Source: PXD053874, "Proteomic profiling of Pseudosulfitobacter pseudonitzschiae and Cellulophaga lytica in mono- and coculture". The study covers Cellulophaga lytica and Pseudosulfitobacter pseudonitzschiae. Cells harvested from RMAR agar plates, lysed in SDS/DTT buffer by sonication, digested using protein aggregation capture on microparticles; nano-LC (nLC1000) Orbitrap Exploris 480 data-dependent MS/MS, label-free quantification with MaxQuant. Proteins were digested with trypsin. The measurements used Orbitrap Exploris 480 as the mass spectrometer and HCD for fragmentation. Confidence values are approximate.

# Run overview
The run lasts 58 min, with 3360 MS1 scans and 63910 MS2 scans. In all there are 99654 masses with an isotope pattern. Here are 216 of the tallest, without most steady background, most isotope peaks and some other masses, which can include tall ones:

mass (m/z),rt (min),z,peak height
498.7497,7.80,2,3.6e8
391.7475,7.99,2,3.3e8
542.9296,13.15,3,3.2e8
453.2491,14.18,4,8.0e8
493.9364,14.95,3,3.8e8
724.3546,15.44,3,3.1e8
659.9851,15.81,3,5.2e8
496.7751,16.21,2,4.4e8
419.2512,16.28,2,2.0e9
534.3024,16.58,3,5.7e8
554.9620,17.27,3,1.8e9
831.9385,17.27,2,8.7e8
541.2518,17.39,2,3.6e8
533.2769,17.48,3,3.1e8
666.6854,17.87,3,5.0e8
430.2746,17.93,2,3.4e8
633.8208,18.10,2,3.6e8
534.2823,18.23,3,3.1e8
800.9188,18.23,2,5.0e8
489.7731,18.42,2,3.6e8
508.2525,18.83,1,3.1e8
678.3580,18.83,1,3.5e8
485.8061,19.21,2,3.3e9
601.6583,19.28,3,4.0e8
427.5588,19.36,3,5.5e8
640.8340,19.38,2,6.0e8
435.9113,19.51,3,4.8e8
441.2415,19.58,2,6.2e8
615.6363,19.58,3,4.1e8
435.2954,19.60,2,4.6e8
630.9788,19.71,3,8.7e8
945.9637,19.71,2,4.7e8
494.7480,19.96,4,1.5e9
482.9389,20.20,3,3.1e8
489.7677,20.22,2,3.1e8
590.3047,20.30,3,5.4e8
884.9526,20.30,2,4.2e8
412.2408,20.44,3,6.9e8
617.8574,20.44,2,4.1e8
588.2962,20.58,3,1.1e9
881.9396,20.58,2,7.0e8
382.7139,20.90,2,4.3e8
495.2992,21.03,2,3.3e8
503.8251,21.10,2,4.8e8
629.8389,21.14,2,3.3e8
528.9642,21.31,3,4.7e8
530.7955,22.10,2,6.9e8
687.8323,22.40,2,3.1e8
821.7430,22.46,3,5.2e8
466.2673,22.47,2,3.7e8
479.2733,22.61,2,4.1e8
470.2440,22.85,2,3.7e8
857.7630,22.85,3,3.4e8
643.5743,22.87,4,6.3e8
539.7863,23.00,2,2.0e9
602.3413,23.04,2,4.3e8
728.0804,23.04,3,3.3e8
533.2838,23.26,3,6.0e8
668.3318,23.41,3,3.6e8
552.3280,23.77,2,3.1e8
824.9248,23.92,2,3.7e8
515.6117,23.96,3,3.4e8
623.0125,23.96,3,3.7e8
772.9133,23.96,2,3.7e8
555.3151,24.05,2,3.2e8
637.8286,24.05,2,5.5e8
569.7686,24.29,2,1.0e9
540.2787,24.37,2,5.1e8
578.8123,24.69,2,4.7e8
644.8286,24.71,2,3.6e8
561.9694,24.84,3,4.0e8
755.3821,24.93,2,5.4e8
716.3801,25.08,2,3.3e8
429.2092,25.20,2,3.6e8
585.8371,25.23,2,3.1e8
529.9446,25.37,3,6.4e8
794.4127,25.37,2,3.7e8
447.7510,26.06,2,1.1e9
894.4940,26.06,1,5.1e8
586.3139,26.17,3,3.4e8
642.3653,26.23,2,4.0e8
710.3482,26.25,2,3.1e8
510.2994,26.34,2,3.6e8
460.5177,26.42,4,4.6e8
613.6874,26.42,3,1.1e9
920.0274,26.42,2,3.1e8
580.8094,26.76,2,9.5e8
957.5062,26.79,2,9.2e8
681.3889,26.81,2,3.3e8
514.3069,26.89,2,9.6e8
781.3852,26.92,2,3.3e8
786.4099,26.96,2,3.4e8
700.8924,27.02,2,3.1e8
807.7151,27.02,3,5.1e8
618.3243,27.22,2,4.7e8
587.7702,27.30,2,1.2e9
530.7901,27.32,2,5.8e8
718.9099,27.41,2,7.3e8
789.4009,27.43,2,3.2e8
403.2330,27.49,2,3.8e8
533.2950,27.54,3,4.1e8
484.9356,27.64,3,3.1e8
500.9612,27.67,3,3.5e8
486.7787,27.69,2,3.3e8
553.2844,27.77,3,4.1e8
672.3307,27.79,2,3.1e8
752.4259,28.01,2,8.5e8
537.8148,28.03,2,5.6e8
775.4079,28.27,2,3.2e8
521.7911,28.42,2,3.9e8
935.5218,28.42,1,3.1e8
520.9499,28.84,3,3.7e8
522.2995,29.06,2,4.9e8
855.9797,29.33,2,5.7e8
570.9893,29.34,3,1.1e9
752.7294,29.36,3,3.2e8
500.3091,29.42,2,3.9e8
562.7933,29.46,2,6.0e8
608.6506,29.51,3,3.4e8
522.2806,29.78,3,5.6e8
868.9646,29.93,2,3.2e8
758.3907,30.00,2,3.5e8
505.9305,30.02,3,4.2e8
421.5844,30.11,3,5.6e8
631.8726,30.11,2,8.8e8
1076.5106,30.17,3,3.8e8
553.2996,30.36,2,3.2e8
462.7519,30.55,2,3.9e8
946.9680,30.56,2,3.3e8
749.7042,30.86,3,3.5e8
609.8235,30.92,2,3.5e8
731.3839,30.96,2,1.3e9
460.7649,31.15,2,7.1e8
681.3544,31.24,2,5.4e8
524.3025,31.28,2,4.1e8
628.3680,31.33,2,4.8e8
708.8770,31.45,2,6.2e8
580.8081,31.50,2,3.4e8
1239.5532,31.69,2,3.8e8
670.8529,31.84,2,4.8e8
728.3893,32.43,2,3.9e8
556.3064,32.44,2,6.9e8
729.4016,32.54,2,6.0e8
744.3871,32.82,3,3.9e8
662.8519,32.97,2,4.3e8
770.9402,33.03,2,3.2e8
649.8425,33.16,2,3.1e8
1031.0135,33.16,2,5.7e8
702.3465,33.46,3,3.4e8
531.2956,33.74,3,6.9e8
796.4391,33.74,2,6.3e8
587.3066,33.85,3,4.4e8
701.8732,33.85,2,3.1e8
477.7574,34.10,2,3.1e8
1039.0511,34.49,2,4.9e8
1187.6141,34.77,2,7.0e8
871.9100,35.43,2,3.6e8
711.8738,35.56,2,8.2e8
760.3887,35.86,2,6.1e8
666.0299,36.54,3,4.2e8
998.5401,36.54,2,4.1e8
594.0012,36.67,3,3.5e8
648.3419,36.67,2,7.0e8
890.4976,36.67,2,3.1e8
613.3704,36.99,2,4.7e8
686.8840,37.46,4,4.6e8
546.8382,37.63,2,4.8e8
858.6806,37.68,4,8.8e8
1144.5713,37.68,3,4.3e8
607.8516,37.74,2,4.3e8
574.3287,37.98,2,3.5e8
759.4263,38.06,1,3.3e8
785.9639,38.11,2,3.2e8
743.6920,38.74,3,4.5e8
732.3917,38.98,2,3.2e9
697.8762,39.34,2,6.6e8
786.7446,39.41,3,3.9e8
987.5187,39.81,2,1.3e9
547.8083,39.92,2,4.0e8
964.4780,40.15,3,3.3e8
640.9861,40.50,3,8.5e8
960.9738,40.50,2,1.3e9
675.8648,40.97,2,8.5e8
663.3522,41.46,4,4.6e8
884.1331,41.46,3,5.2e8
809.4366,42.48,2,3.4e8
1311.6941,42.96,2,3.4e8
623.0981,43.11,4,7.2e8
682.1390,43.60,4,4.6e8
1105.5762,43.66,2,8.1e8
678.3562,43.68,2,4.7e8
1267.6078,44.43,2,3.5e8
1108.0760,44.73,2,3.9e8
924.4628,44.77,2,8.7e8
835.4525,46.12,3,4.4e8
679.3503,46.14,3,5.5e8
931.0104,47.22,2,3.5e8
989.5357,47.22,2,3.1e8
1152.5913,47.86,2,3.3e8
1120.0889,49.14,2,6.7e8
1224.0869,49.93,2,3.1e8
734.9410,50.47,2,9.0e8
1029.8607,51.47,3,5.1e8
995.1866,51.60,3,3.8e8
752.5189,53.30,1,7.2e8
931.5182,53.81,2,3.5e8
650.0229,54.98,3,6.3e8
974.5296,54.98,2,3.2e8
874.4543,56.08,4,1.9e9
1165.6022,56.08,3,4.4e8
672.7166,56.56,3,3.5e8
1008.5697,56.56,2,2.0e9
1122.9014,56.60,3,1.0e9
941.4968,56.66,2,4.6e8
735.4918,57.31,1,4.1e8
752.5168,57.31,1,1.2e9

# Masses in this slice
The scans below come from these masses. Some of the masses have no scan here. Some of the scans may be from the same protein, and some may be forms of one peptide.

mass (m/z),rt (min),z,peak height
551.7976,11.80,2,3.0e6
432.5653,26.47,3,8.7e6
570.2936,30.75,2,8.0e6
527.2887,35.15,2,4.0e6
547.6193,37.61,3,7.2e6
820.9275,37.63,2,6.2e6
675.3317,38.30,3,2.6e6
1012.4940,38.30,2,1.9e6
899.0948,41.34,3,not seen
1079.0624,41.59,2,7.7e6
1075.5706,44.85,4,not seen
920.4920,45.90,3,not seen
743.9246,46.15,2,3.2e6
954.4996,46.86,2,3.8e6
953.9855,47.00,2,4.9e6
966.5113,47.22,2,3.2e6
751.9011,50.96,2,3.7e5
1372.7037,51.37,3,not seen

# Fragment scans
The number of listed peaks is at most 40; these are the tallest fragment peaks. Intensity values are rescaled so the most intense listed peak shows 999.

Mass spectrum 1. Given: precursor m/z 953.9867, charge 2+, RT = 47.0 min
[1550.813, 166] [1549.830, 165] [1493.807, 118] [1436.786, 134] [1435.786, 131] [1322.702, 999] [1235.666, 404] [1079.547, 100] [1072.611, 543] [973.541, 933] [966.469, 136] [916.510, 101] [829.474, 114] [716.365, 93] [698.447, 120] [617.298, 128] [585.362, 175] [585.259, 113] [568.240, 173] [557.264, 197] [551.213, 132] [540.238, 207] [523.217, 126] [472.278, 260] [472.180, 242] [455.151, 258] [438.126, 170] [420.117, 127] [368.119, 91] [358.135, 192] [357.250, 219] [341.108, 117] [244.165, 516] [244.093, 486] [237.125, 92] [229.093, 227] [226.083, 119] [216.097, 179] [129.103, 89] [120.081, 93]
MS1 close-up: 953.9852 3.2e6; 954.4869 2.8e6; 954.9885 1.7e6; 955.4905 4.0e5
Rank 1: NENGGISYVGSMLLDLPK - 0.99
From: Putative membrane protein (Celly_3118, F0RDY0)
Assignments: 244.165: y2, 357.250: y3, 472.278: y4, 585.362: y5, 698.447: y6, 829.474: y7, 916.510: y8, 973.541: y9, 1072.611: y10, 1235.666: y11, 1322.702: y12, 1435.786: y13, 1549.830: y15, 244.093: b2, 358.135: b3, 472.180: b5, 585.259: b6, 129.103: y1-H2O, 226.083: b2-H2O, 341.108: b3-NH3, 455.151: b5-NH3, 568.240: b6-NH3, 216.097: a2, 557.264: a6, 229.093: int(NGG), 1436.786: y13 M+1

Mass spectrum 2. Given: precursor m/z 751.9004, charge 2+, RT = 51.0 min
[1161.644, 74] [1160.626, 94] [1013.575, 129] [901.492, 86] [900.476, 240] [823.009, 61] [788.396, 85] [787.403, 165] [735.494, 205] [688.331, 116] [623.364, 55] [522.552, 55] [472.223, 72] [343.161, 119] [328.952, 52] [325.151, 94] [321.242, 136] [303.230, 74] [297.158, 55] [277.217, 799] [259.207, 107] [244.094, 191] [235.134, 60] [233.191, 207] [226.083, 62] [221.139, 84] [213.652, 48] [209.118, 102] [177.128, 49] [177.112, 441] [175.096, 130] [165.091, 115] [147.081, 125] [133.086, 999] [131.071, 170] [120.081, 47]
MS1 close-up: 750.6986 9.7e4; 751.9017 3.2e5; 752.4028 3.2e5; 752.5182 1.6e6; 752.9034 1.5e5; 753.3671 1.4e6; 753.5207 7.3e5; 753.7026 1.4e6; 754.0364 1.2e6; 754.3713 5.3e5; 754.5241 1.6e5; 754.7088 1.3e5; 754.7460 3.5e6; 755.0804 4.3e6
Rank 1: ENVFLLVSSFYGK - 0.99
From: Sec-independent protein translocase protein TatC (Celly_3148, F0RE10)
Assignments: 688.331: y6, 787.403: y7, 900.476: y8, 1013.575: y9, 1160.626: y10, 244.094: b2, 343.161: b3, 226.083: b2-H2O, 325.151: b3-H2O, 472.223: b4-H2O, 120.081: Imm-F

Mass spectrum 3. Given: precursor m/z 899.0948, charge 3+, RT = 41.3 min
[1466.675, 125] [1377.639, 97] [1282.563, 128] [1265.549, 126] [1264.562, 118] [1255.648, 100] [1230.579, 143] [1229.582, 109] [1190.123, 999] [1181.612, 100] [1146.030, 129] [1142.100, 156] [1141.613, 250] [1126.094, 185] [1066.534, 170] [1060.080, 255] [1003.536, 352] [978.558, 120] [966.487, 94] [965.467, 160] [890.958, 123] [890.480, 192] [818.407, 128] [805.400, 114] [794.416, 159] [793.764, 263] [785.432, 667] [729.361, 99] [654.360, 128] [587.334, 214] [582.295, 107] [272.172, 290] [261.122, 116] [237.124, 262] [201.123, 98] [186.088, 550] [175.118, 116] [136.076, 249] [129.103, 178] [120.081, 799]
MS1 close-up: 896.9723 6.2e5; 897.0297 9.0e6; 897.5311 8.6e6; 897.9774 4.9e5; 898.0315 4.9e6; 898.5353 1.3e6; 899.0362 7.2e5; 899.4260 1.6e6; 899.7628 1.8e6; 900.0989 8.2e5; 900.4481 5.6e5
Rank 1: ETDLGWNHELSLAYTFKNNGPAFA - 0.90
From: Putative membrane protein (Celly_3118, F0RDY0)
Assignments: 237.124: y2, 818.407: y8, 965.467: y9, 1066.534: y10, 1229.582: y11, 1282.563: b11, 1466.675: b13, 1146.030: b20(2+), 1264.562: b11-H2O, 1265.549: b11-NH3, 1377.639: b12-H2O, 120.081: Imm-F, 136.076: Imm-Y, 1230.579: y11 M+1

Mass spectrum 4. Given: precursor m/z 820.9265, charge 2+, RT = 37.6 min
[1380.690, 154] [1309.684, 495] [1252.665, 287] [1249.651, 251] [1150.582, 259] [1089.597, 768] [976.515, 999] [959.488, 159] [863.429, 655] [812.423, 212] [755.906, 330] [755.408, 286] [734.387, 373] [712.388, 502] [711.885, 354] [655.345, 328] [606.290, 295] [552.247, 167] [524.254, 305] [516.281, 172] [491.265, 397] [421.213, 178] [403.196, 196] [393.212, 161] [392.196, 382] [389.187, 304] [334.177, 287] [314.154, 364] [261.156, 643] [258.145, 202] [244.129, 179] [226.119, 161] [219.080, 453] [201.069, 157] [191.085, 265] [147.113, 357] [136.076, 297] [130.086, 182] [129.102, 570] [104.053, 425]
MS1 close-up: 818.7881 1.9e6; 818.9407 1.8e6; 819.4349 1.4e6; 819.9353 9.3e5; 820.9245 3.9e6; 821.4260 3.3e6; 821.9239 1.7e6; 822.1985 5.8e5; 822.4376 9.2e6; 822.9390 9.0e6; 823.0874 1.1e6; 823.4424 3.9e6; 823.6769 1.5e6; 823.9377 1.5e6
Rank 1: MSLGYLLEKDVMNK - 0.99
From: Putative membrane protein (Celly_3118, F0RDY0)
Assignments: 147.113: y1, 261.156: y2, 392.196: y3, 491.265: y4, 606.290: y5, 734.387: y6, 863.429: y7, 976.515: y8, 1089.597: y9, 1252.665: y10, 1309.684: y11, 655.345: y11(2+), 711.885: y12(2+), 755.408: y13(2+), 219.080: b2, 389.187: b4, 552.247: b5, 1150.582: b10, 1249.651: b11, 1380.690: b12, 129.102: y1-H2O, 130.086: y1-NH3, 244.129: y2-NH3, 959.488: y8-NH3, 201.069: b2-H2O, 314.154: b3-H2O, 191.085: a2, 524.254: a5, 258.145: int(EK), 334.177: int(LGY), 104.053: Imm-M, 136.076: Imm-Y, 712.388: y12(2+) M+1, 755.906: y13(2+) M+1

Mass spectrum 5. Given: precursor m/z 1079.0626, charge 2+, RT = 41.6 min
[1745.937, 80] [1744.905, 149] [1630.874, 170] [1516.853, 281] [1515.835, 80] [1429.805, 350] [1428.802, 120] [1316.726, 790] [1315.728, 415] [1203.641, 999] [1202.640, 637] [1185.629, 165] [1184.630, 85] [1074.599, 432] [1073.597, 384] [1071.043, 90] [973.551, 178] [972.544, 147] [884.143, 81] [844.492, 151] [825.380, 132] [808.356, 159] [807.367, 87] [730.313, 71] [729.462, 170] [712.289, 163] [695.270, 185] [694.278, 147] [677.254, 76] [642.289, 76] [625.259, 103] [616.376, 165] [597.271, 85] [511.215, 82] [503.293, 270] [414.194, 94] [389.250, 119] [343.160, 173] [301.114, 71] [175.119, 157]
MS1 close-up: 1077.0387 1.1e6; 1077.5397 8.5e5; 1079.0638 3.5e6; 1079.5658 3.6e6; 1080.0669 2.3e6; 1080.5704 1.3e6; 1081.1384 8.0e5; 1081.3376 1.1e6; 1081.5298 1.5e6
Rank 1: IDNANNSLIETQDLLNTIR - 0.99
From: Anti-sigma K factor RskA C-terminal domain-containing protein (Celly_2525, F0RI61)
Assignments: 175.119: y1, 389.250: y3, 503.293: y4, 616.376: y5, 729.462: y6, 844.492: y7, 972.544: y8, 1073.597: y9, 1202.640: y10, 1315.728: y11, 1428.802: y12, 1515.835: y13, 343.160: b3, 414.194: b4, 642.289: b6, 1184.630: y10-H2O, 511.215: b5-NH3, 625.259: b6-NH3, 712.289: b7-NH3, 825.380: b8-NH3, 301.114: int(DNA), 973.551: y8 M+1, 1074.599: y9 M+1

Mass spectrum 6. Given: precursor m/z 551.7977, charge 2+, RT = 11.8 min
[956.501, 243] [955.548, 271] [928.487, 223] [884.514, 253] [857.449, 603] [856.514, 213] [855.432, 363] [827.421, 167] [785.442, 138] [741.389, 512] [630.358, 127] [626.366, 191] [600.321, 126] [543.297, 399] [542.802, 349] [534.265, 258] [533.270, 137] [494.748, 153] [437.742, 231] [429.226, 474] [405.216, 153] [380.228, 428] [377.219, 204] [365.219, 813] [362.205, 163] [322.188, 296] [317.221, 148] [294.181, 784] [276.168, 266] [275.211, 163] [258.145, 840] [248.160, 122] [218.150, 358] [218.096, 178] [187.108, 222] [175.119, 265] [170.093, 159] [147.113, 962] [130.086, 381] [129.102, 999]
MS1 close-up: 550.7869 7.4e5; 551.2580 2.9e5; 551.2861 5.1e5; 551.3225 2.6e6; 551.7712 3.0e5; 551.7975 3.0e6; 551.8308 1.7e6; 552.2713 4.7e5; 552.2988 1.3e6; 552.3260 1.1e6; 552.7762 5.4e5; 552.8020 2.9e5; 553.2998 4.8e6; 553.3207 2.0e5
Rank 1: RLNLEDNTK - 0.98
From: Anti-sigma K factor RskA C-terminal domain-containing protein (Celly_2525, F0RI61)
Assignments: 147.113: y1, 248.160: y2, 362.205: y3, 626.366: b5, 741.389: b6, 855.432: b7, 129.102: y1-H2O, 130.086: y1-NH3

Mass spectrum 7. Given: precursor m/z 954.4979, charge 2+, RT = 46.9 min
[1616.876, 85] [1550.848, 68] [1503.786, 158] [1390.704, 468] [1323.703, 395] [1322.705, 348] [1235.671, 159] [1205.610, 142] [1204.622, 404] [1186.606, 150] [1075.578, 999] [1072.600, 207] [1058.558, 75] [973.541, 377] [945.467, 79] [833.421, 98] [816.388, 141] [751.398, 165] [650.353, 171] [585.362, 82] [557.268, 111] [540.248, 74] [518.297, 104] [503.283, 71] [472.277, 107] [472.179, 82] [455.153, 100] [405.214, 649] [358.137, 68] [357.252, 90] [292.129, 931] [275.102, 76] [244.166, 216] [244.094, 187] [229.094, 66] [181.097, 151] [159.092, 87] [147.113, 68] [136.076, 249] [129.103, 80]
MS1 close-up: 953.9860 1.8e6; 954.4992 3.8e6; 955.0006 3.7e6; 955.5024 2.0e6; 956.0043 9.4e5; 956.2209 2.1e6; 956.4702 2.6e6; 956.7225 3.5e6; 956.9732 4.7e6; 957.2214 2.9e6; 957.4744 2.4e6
Rank 1: NENGGISYVGSMLLDLPK with an M+1 precursor - 0.90
From: Putative membrane protein (Celly_3118, F0RDY0)
Assignments: 147.113: y1, 244.166: y2, 357.252: y3, 472.277: y4, 585.362: y5, 973.541: y9, 1072.600: y10, 1235.671: y11, 1322.705: y12, 244.094: b2, 358.137: b3, 472.179: b5, 129.103: y1-H2O, 455.153: b5-NH3, 945.467: precursor-NH3(2+), 229.094: int(NGG), 136.076: Imm-Y, 1323.703: y12 M+1

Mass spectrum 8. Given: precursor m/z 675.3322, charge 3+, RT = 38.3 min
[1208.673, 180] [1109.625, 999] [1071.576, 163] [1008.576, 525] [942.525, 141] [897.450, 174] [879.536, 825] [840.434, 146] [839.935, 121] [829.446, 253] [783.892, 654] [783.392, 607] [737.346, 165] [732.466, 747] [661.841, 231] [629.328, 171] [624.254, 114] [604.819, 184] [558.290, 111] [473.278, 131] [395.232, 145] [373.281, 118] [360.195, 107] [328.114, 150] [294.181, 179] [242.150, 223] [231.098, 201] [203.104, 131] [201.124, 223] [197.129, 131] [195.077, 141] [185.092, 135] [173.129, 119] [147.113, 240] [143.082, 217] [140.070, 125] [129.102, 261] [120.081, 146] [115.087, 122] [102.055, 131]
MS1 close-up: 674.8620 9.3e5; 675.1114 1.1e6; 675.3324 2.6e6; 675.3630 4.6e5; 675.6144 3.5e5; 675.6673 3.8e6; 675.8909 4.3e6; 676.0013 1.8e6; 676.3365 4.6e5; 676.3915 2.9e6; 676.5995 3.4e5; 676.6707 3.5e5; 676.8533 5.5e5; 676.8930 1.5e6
Rank 1: ETDLGWNHELSLAYTFK - 0.99
From: Putative membrane protein (Celly_3118, F0RDY0)
Assignments: 147.113: y1, 294.181: y2, 395.232: y3, 558.290: y4, 629.328: y5, 829.446: y7, 942.525: y8, 1071.576: y9, 604.819: y10(2+), 661.841: y11(2+), 783.392: y13(2+), 839.935: y14(2+), 897.450: y15(2+), 231.098: b2, 129.102: y1-H2O, 328.114: b3-H2O, 102.055: a1, 203.104: a2, 120.081: Imm-F, 783.892: y13(2+) M+1, 840.434: y14(2+) M+1

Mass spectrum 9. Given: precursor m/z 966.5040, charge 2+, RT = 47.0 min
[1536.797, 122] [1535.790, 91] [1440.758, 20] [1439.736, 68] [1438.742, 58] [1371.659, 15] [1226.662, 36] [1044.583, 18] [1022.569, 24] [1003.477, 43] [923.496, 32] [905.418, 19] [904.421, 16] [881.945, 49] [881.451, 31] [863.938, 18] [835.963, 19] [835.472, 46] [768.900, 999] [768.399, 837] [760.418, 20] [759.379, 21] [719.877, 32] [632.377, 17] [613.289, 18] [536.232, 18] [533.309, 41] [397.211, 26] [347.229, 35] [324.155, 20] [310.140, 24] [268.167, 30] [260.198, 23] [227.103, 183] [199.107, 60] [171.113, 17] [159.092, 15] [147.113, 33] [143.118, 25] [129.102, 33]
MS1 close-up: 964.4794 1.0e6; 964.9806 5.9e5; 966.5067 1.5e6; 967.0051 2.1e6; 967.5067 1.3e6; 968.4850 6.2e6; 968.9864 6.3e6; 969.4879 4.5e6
Rank 1: GLPEPPDGFVYQVWSLK - 0.99
From: Anti-sigma K factor RskA C-terminal domain-containing protein (Celly_2525, F0RI61)
Assignments: 147.113: y1, 260.198: y2, 347.229: y3, 533.309: y4, 632.377: y5, 923.496: y7, 1022.569: y8, 1226.662: y10, 1438.742: y12, 719.877: y12(2+), 1535.790: y13, 768.399: y13(2+), 881.451: y15(2+), 171.113: b2, 268.167: b3, 397.211: b4, 129.102: y1-H2O, 143.118: a2, 199.107: int(PE-CO), 227.103: int(PE), 310.140: int(PPD), 324.155: int(PEP), 159.092: Imm-W, 768.900: y13(2+) M+1, 881.945: y15(2+) M+1, 1439.736: y12 M+1, 1536.797: y13 M+1

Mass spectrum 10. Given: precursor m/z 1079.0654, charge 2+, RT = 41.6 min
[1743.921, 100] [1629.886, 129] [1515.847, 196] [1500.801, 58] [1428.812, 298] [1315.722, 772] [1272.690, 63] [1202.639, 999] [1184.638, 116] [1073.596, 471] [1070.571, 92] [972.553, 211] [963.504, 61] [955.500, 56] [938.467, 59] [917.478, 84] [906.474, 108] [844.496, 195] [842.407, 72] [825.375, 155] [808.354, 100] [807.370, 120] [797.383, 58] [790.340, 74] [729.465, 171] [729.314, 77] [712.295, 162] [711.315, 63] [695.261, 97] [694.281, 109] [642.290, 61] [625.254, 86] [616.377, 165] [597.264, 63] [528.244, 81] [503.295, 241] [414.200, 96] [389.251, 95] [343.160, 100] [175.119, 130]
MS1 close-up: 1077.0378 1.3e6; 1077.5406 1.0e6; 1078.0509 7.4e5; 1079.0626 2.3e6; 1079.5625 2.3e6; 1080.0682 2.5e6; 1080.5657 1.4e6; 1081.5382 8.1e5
The same precursor as scan 5 and at about the same time. Recurring here: scan 5's y6, y7, y8, y9, y10, y11, y12 and y13.
Rank 1: IDNANNSLIETQDLLNTIR - 0.99
From: Anti-sigma K factor RskA C-terminal domain-containing protein (Celly_2525, F0RI61)
Assignments: 175.119: y1, 389.251: y3, 503.295: y4, 616.377: y5, 729.465: y6, 844.496: y7, 972.553: y8, 1073.596: y9, 1202.639: y10, 1315.722: y11, 1428.812: y12, 1515.847: y13, 1629.886: y14, 1743.921: y15, 343.160: b3, 414.200: b4, 528.244: b5, 642.290: b6, 729.314: b7, 842.407: b8, 955.500: b9, 1184.638: y10-H2O, 625.254: b6-NH3, 711.315: b7-H2O, 712.295: b7-NH3, 825.375: b8-NH3, 938.467: b9-NH3

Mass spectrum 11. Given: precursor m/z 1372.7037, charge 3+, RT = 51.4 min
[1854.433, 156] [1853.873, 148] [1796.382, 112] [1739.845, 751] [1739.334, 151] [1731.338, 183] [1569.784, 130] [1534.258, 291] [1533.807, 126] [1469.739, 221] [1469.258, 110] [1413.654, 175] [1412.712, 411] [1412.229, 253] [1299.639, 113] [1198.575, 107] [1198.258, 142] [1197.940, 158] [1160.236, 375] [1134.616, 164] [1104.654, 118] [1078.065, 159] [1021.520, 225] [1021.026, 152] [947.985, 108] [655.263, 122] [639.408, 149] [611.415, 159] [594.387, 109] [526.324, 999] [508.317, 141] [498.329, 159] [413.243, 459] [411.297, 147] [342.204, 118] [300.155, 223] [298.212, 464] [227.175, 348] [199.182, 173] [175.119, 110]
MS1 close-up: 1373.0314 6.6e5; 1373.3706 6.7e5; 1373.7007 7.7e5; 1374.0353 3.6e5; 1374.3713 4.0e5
Rank 1: unknown

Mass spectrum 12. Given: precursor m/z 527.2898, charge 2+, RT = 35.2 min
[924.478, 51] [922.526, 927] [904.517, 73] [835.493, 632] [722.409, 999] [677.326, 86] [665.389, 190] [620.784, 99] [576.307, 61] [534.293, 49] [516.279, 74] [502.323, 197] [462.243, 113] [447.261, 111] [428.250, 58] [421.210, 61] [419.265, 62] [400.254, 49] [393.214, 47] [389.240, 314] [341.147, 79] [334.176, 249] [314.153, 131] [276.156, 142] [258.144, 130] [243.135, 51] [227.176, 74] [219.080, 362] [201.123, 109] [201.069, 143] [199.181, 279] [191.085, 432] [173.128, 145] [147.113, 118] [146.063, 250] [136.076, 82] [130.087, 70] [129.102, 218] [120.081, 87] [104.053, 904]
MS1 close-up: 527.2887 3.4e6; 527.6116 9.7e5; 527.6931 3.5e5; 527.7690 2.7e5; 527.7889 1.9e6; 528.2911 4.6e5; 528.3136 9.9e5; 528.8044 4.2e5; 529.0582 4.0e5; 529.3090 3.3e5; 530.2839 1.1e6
Relative to scan 4, the neutral mass is about 587.27 Da lighter. Recurring here: scan 4's b2 and y1. Shifted by that mass: that scan's y7 to 276.156 (y2 here), y8 to 389.240 (y3 here), y9 to 502.323 (y4 here), y10 to 665.389 (y5 here), y11 to 722.409 (y6 here).
Rank 1: MSLGYLLEK - 0.99
From: Putative membrane protein (Celly_3118, F0RDY0)
Assignments: 147.113: y1, 276.156: y2, 389.240: y3, 502.323: y4, 665.389: y5, 722.409: y6, 835.493: y7, 922.526: y8, 219.080: b2, 129.102: y1-H2O, 130.087: y1-NH3, 258.144: y2-H2O, 904.517: y8-H2O, 201.069: b2-H2O, 314.153: b3-H2O, 191.085: a2, 173.128: int(SL-CO), 199.181: int(LL-CO), 201.123: int(SL), 227.176: int(LL), 243.135: int(LE), 334.176: int(LGY), 421.210: int(SLGY), 447.261: int(LGYL), 104.053: Imm-M, 136.076: Imm-Y

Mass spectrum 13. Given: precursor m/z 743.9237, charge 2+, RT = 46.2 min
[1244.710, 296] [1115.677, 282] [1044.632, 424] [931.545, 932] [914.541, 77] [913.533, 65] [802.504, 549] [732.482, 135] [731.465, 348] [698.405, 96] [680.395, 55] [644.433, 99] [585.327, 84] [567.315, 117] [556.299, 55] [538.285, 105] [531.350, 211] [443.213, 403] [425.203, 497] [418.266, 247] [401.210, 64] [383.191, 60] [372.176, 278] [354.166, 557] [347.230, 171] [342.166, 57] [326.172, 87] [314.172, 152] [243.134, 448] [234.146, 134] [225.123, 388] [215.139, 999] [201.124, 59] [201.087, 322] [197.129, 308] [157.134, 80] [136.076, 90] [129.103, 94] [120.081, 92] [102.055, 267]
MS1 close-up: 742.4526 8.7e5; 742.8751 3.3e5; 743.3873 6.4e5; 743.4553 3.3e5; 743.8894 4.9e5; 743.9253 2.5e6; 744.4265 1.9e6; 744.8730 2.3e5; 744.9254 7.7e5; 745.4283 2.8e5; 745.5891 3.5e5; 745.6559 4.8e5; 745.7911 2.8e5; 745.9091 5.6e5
Rank 1: EIEAIEASILALSK - 0.99
From: Anti-sigma K factor RskA C-terminal domain-containing protein (Celly_2525, F0RI61)
Assignments: 234.146: y2, 347.230: y3, 418.266: y4, 531.350: y5, 644.433: y6, 731.465: y7, 802.504: y8, 931.545: y9, 1044.632: y10, 1115.677: y11, 1244.710: y12, 243.134: b2, 372.176: b3, 443.213: b4, 556.299: b5, 129.103: y1-H2O, 913.533: y9-H2O, 225.123: b2-H2O, 354.166: b3-H2O, 425.203: b4-H2O, 538.285: b5-H2O, 102.055: a1, 215.139: a2, 201.087: int(EA), 201.124: int(SI), 314.172: int(IEA)

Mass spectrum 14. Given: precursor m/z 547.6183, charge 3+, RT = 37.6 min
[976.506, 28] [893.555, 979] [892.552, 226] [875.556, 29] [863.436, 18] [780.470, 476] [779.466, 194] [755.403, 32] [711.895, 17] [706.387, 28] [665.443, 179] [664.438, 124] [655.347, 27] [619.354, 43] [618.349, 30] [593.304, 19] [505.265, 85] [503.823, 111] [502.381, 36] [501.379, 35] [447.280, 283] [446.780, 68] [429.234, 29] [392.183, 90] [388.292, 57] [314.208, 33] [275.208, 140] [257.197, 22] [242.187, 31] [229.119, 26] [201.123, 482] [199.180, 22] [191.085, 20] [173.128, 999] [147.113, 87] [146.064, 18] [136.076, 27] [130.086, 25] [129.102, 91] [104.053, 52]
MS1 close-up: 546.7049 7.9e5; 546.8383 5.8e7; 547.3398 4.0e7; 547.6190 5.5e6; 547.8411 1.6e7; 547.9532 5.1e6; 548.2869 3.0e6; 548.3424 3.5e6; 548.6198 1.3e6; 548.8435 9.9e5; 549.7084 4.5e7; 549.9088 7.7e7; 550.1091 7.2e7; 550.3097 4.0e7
The same neutral mass as scan 4, at another charge and at about the same time. Shared peaks include that scan's y1, y7, y8, y11(2+), y12(2+) and y13(2+).
Rank 1: MSLGYLLEKDVMNK - 0.90
From: Putative membrane protein (Celly_3118, F0RDY0)
Assignments: 147.113: y1, 863.436: y7, 976.506: y8, 655.347: y11(2+), 711.895: y12(2+), 755.403: y13(2+), 129.102: y1-H2O, 130.086: y1-NH3, 191.085: a2, 104.053: Imm-M, 136.076: Imm-Y
Probably co-isolated: SLLDYLIKK (2+), giving 201.123: b2, 275.208: y2, 314.208: b3, 388.292: y3, 429.234: b4, 501.379: y4, 664.438: y5, 779.466: y6, 892.552: y7

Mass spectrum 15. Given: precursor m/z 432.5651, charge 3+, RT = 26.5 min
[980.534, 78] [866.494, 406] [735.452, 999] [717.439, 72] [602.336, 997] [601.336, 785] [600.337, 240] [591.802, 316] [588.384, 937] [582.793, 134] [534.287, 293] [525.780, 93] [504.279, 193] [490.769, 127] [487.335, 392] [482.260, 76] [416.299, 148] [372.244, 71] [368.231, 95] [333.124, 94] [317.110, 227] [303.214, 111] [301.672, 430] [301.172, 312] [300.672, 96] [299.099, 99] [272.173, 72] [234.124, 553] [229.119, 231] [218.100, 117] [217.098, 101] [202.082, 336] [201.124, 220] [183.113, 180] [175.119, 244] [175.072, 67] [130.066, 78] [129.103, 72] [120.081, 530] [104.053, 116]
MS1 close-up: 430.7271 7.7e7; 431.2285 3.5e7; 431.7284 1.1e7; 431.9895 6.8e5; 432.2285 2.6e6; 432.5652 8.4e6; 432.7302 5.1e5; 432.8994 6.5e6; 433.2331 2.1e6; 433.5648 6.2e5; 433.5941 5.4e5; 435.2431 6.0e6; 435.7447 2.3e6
Rank 1: LDSNMFTAIKR - 0.99
From: Anti-sigma K factor RskA C-terminal domain-containing protein (Celly_2525, F0RI61)
Assignments: 175.119: y1, 303.214: y2, 416.299: y3, 487.335: y4, 588.384: y5, 735.452: y6, 368.231: y6(2+), 866.494: y7, 980.534: y8, 490.769: y8(2+), 534.287: y9(2+), 591.802: y10(2+), 229.119: b2, 717.439: y6-H2O, 482.260: y8-NH3(2+), 525.780: y9-NH3(2+), 582.793: y10-H2O(2+), 201.124: a2, 202.082: int(SN), 299.099: int(DSN-H2O), 317.110: int(DSN), 333.124: int(SNM), 104.053: Imm-M, 120.081: Imm-F

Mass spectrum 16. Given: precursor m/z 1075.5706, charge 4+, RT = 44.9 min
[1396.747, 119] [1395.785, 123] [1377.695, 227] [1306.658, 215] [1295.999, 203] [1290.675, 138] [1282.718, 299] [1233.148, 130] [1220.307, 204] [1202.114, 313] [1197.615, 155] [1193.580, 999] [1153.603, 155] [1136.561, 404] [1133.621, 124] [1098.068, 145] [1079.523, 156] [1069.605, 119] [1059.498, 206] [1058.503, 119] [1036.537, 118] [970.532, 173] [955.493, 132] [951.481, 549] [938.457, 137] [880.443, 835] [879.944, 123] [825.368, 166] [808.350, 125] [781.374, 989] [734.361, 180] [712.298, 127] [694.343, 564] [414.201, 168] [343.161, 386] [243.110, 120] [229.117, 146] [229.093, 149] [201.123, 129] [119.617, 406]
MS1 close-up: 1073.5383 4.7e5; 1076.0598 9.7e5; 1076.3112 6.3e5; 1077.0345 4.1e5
Relative to scan 10, this peptide measures about 2142.14 Da heavier. Recurring here: scan 10's b3, b4 and b9.
Rank 1: IDNANNSLIETQDLLNTIRDKNIDVVALGGQAVSPESYAK - 0.90
From: Anti-sigma K factor RskA C-terminal domain-containing protein (Celly_2525, F0RI61)
Assignments: 694.343: y6, 781.374: y7, 880.443: y8, 951.481: y9, 1079.523: y10, 1136.561: y11, 1193.580: y12, 1306.658: y13, 1377.695: y14, 1295.999: y36(3+), 229.117: b2, 343.161: b3, 414.201: b4, 955.493: b9, 712.298: b7-NH3, 825.368: b8-NH3, 938.457: b9-NH3, 201.123: a2, 229.093: int(NN), 243.110: int(GGQ)

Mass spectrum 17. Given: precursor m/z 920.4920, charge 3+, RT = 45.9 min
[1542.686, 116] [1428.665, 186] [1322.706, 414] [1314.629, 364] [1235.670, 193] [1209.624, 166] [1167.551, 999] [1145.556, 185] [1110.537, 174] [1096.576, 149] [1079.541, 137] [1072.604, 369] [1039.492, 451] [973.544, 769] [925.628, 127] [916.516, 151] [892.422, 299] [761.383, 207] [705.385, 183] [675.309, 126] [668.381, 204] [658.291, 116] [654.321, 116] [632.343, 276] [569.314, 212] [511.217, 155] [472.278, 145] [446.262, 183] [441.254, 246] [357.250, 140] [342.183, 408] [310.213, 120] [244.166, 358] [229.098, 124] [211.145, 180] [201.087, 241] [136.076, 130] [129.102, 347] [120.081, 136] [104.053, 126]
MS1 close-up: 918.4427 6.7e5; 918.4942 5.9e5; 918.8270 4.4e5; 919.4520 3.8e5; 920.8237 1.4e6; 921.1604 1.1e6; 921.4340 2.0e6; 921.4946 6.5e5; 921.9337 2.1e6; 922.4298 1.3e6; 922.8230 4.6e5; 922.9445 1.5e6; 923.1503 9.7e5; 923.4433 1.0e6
Compared with scan 1, this peptide measures about 852.50 Da heavier. Shared peaks include scan 1's y2, y3, y4, y8, y9, y10, y11 and y12. Moved by the same mass: scan 1's b2 to 1096.576 (b10 here).
Rank 1: MPLVQVGKNENGGISYVGSMLLDLPK - 0.99
From: Putative membrane protein (Celly_3118, F0RDY0)
Assignments: 244.166: y2, 357.250: y3, 472.278: y4, 916.516: y8, 973.544: y9, 1072.604: y10, 1235.670: y11, 1322.706: y12, 1209.624: y23(2+), 229.098: b2, 342.183: b3, 441.254: b4, 569.314: b5, 668.381: b6, 1096.576: b10, 129.102: y1-H2O, 1079.541: b10-NH3, 654.321: b13-NH3(2+), 211.145: int(PL), 310.213: int(PLV), 104.053: Imm-M, 136.076: Imm-Y

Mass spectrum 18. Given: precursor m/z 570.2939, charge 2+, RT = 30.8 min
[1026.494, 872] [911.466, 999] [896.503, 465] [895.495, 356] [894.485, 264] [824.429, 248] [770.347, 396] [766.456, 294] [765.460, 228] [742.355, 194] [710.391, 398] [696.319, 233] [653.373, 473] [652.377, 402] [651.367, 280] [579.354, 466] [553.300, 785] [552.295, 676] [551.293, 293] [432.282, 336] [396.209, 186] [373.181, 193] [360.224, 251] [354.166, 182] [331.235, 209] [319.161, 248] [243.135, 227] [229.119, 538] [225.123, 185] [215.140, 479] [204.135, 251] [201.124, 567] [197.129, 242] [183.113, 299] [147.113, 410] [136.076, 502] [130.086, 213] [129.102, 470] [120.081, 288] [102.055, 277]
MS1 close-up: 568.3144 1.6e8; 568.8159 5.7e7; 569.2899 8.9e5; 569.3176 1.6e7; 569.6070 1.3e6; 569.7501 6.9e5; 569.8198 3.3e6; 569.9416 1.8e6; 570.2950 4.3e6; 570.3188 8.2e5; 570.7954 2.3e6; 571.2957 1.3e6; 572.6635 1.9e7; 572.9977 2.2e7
Relative to scan 15, the neutral mass is about 156.10 Da lighter. Shared peaks include scan 15's b2. Moved by the same mass: scan 15's y2 to 147.113 (y1 here), y4 to 331.235 (y3 here), y5 to 432.282 (y4 here), y6 to 579.354 (y5 here), y7 to 710.391 (y6 here).
Rank 1: LDSNMFTAIK - 0.99
From: Anti-sigma K factor RskA C-terminal domain-containing protein (Celly_2525, F0RI61)
Assignments: 147.113: y1, 331.235: y3, 432.282: y4, 579.354: y5, 710.391: y6, 824.429: y7, 911.466: y8, 1026.494: y9, 229.119: b2, 129.102: y1-H2O, 130.086: y1-NH3, 201.124: a2, 120.081: Imm-F

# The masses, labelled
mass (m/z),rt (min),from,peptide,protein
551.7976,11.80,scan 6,RLNLEDNTK,Anti-sigma K factor RskA C-terminal domain-containing protein (F0RI61)
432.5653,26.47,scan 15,LDSNMFTAIKR,Anti-sigma K factor RskA C-terminal domain-containing protein (F0RI61)
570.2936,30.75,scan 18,LDSNMFTAIK,Anti-sigma K factor RskA C-terminal domain-containing protein (F0RI61)
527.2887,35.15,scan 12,MSLGYLLEK,Putative membrane protein (F0RDY0)
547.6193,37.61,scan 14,MSLGYLLEKDVMNK,Putative membrane protein (F0RDY0)
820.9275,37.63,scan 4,MSLGYLLEKDVMNK,Putative membrane protein (F0RDY0)
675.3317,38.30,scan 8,ETDLGWNHELSLAYTFK,Putative membrane protein (F0RDY0)
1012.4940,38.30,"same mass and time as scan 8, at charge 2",ETDLGWNHELSLAYTFK,Putative membrane protein (F0RDY0)
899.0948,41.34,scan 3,ETDLGWNHELSLAYTFKNNGPAFA,Putative membrane protein (F0RDY0)
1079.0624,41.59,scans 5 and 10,IDNANNSLIETQDLLNTIR,Anti-sigma K factor RskA C-terminal domain-containing protein (F0RI61)
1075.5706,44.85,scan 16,IDNANNSLIETQDLLNTIRDKNIDVVALGGQAVSPESYAK,Anti-sigma K factor RskA C-terminal domain-containing protein (F0RI61)
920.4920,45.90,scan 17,MPLVQVGKNENGGISYVGSMLLDLPK,Putative membrane protein (F0RDY0)
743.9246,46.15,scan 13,EIEAIEASILALSK,Anti-sigma K factor RskA C-terminal domain-containing protein (F0RI61)
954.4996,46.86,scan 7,NENGGISYVGSMLLDLPK with an M+1 precursor,Putative membrane protein (F0RDY0)
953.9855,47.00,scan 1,NENGGISYVGSMLLDLPK,Putative membrane protein (F0RDY0)
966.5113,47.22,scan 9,GLPEPPDGFVYQVWSLK,Anti-sigma K factor RskA C-terminal domain-containing protein (F0RI61)
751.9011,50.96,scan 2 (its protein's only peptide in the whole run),ENVFLLVSSFYGK,Sec-independent protein translocase protein TatC (F0RE10) (rests on one peptide)
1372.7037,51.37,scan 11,unassigned,-

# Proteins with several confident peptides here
- Scans 1, 3, 4, 7, 8, 12, 14 and 17: 6 peptides of Putative membrane protein (Celly_3118, F0RDY0). These scans cover residues 232-257 and 283-320 of its 686 residues.
- Scans 5, 6, 9, 10, 13, 15, 16 and 18: 7 peptides of Anti-sigma K factor RskA C-terminal domain-containing protein (Celly_2525, F0RI61). These scans cover residues 41-54, 60-79, 134-173 and 189-205 of its 266 residues.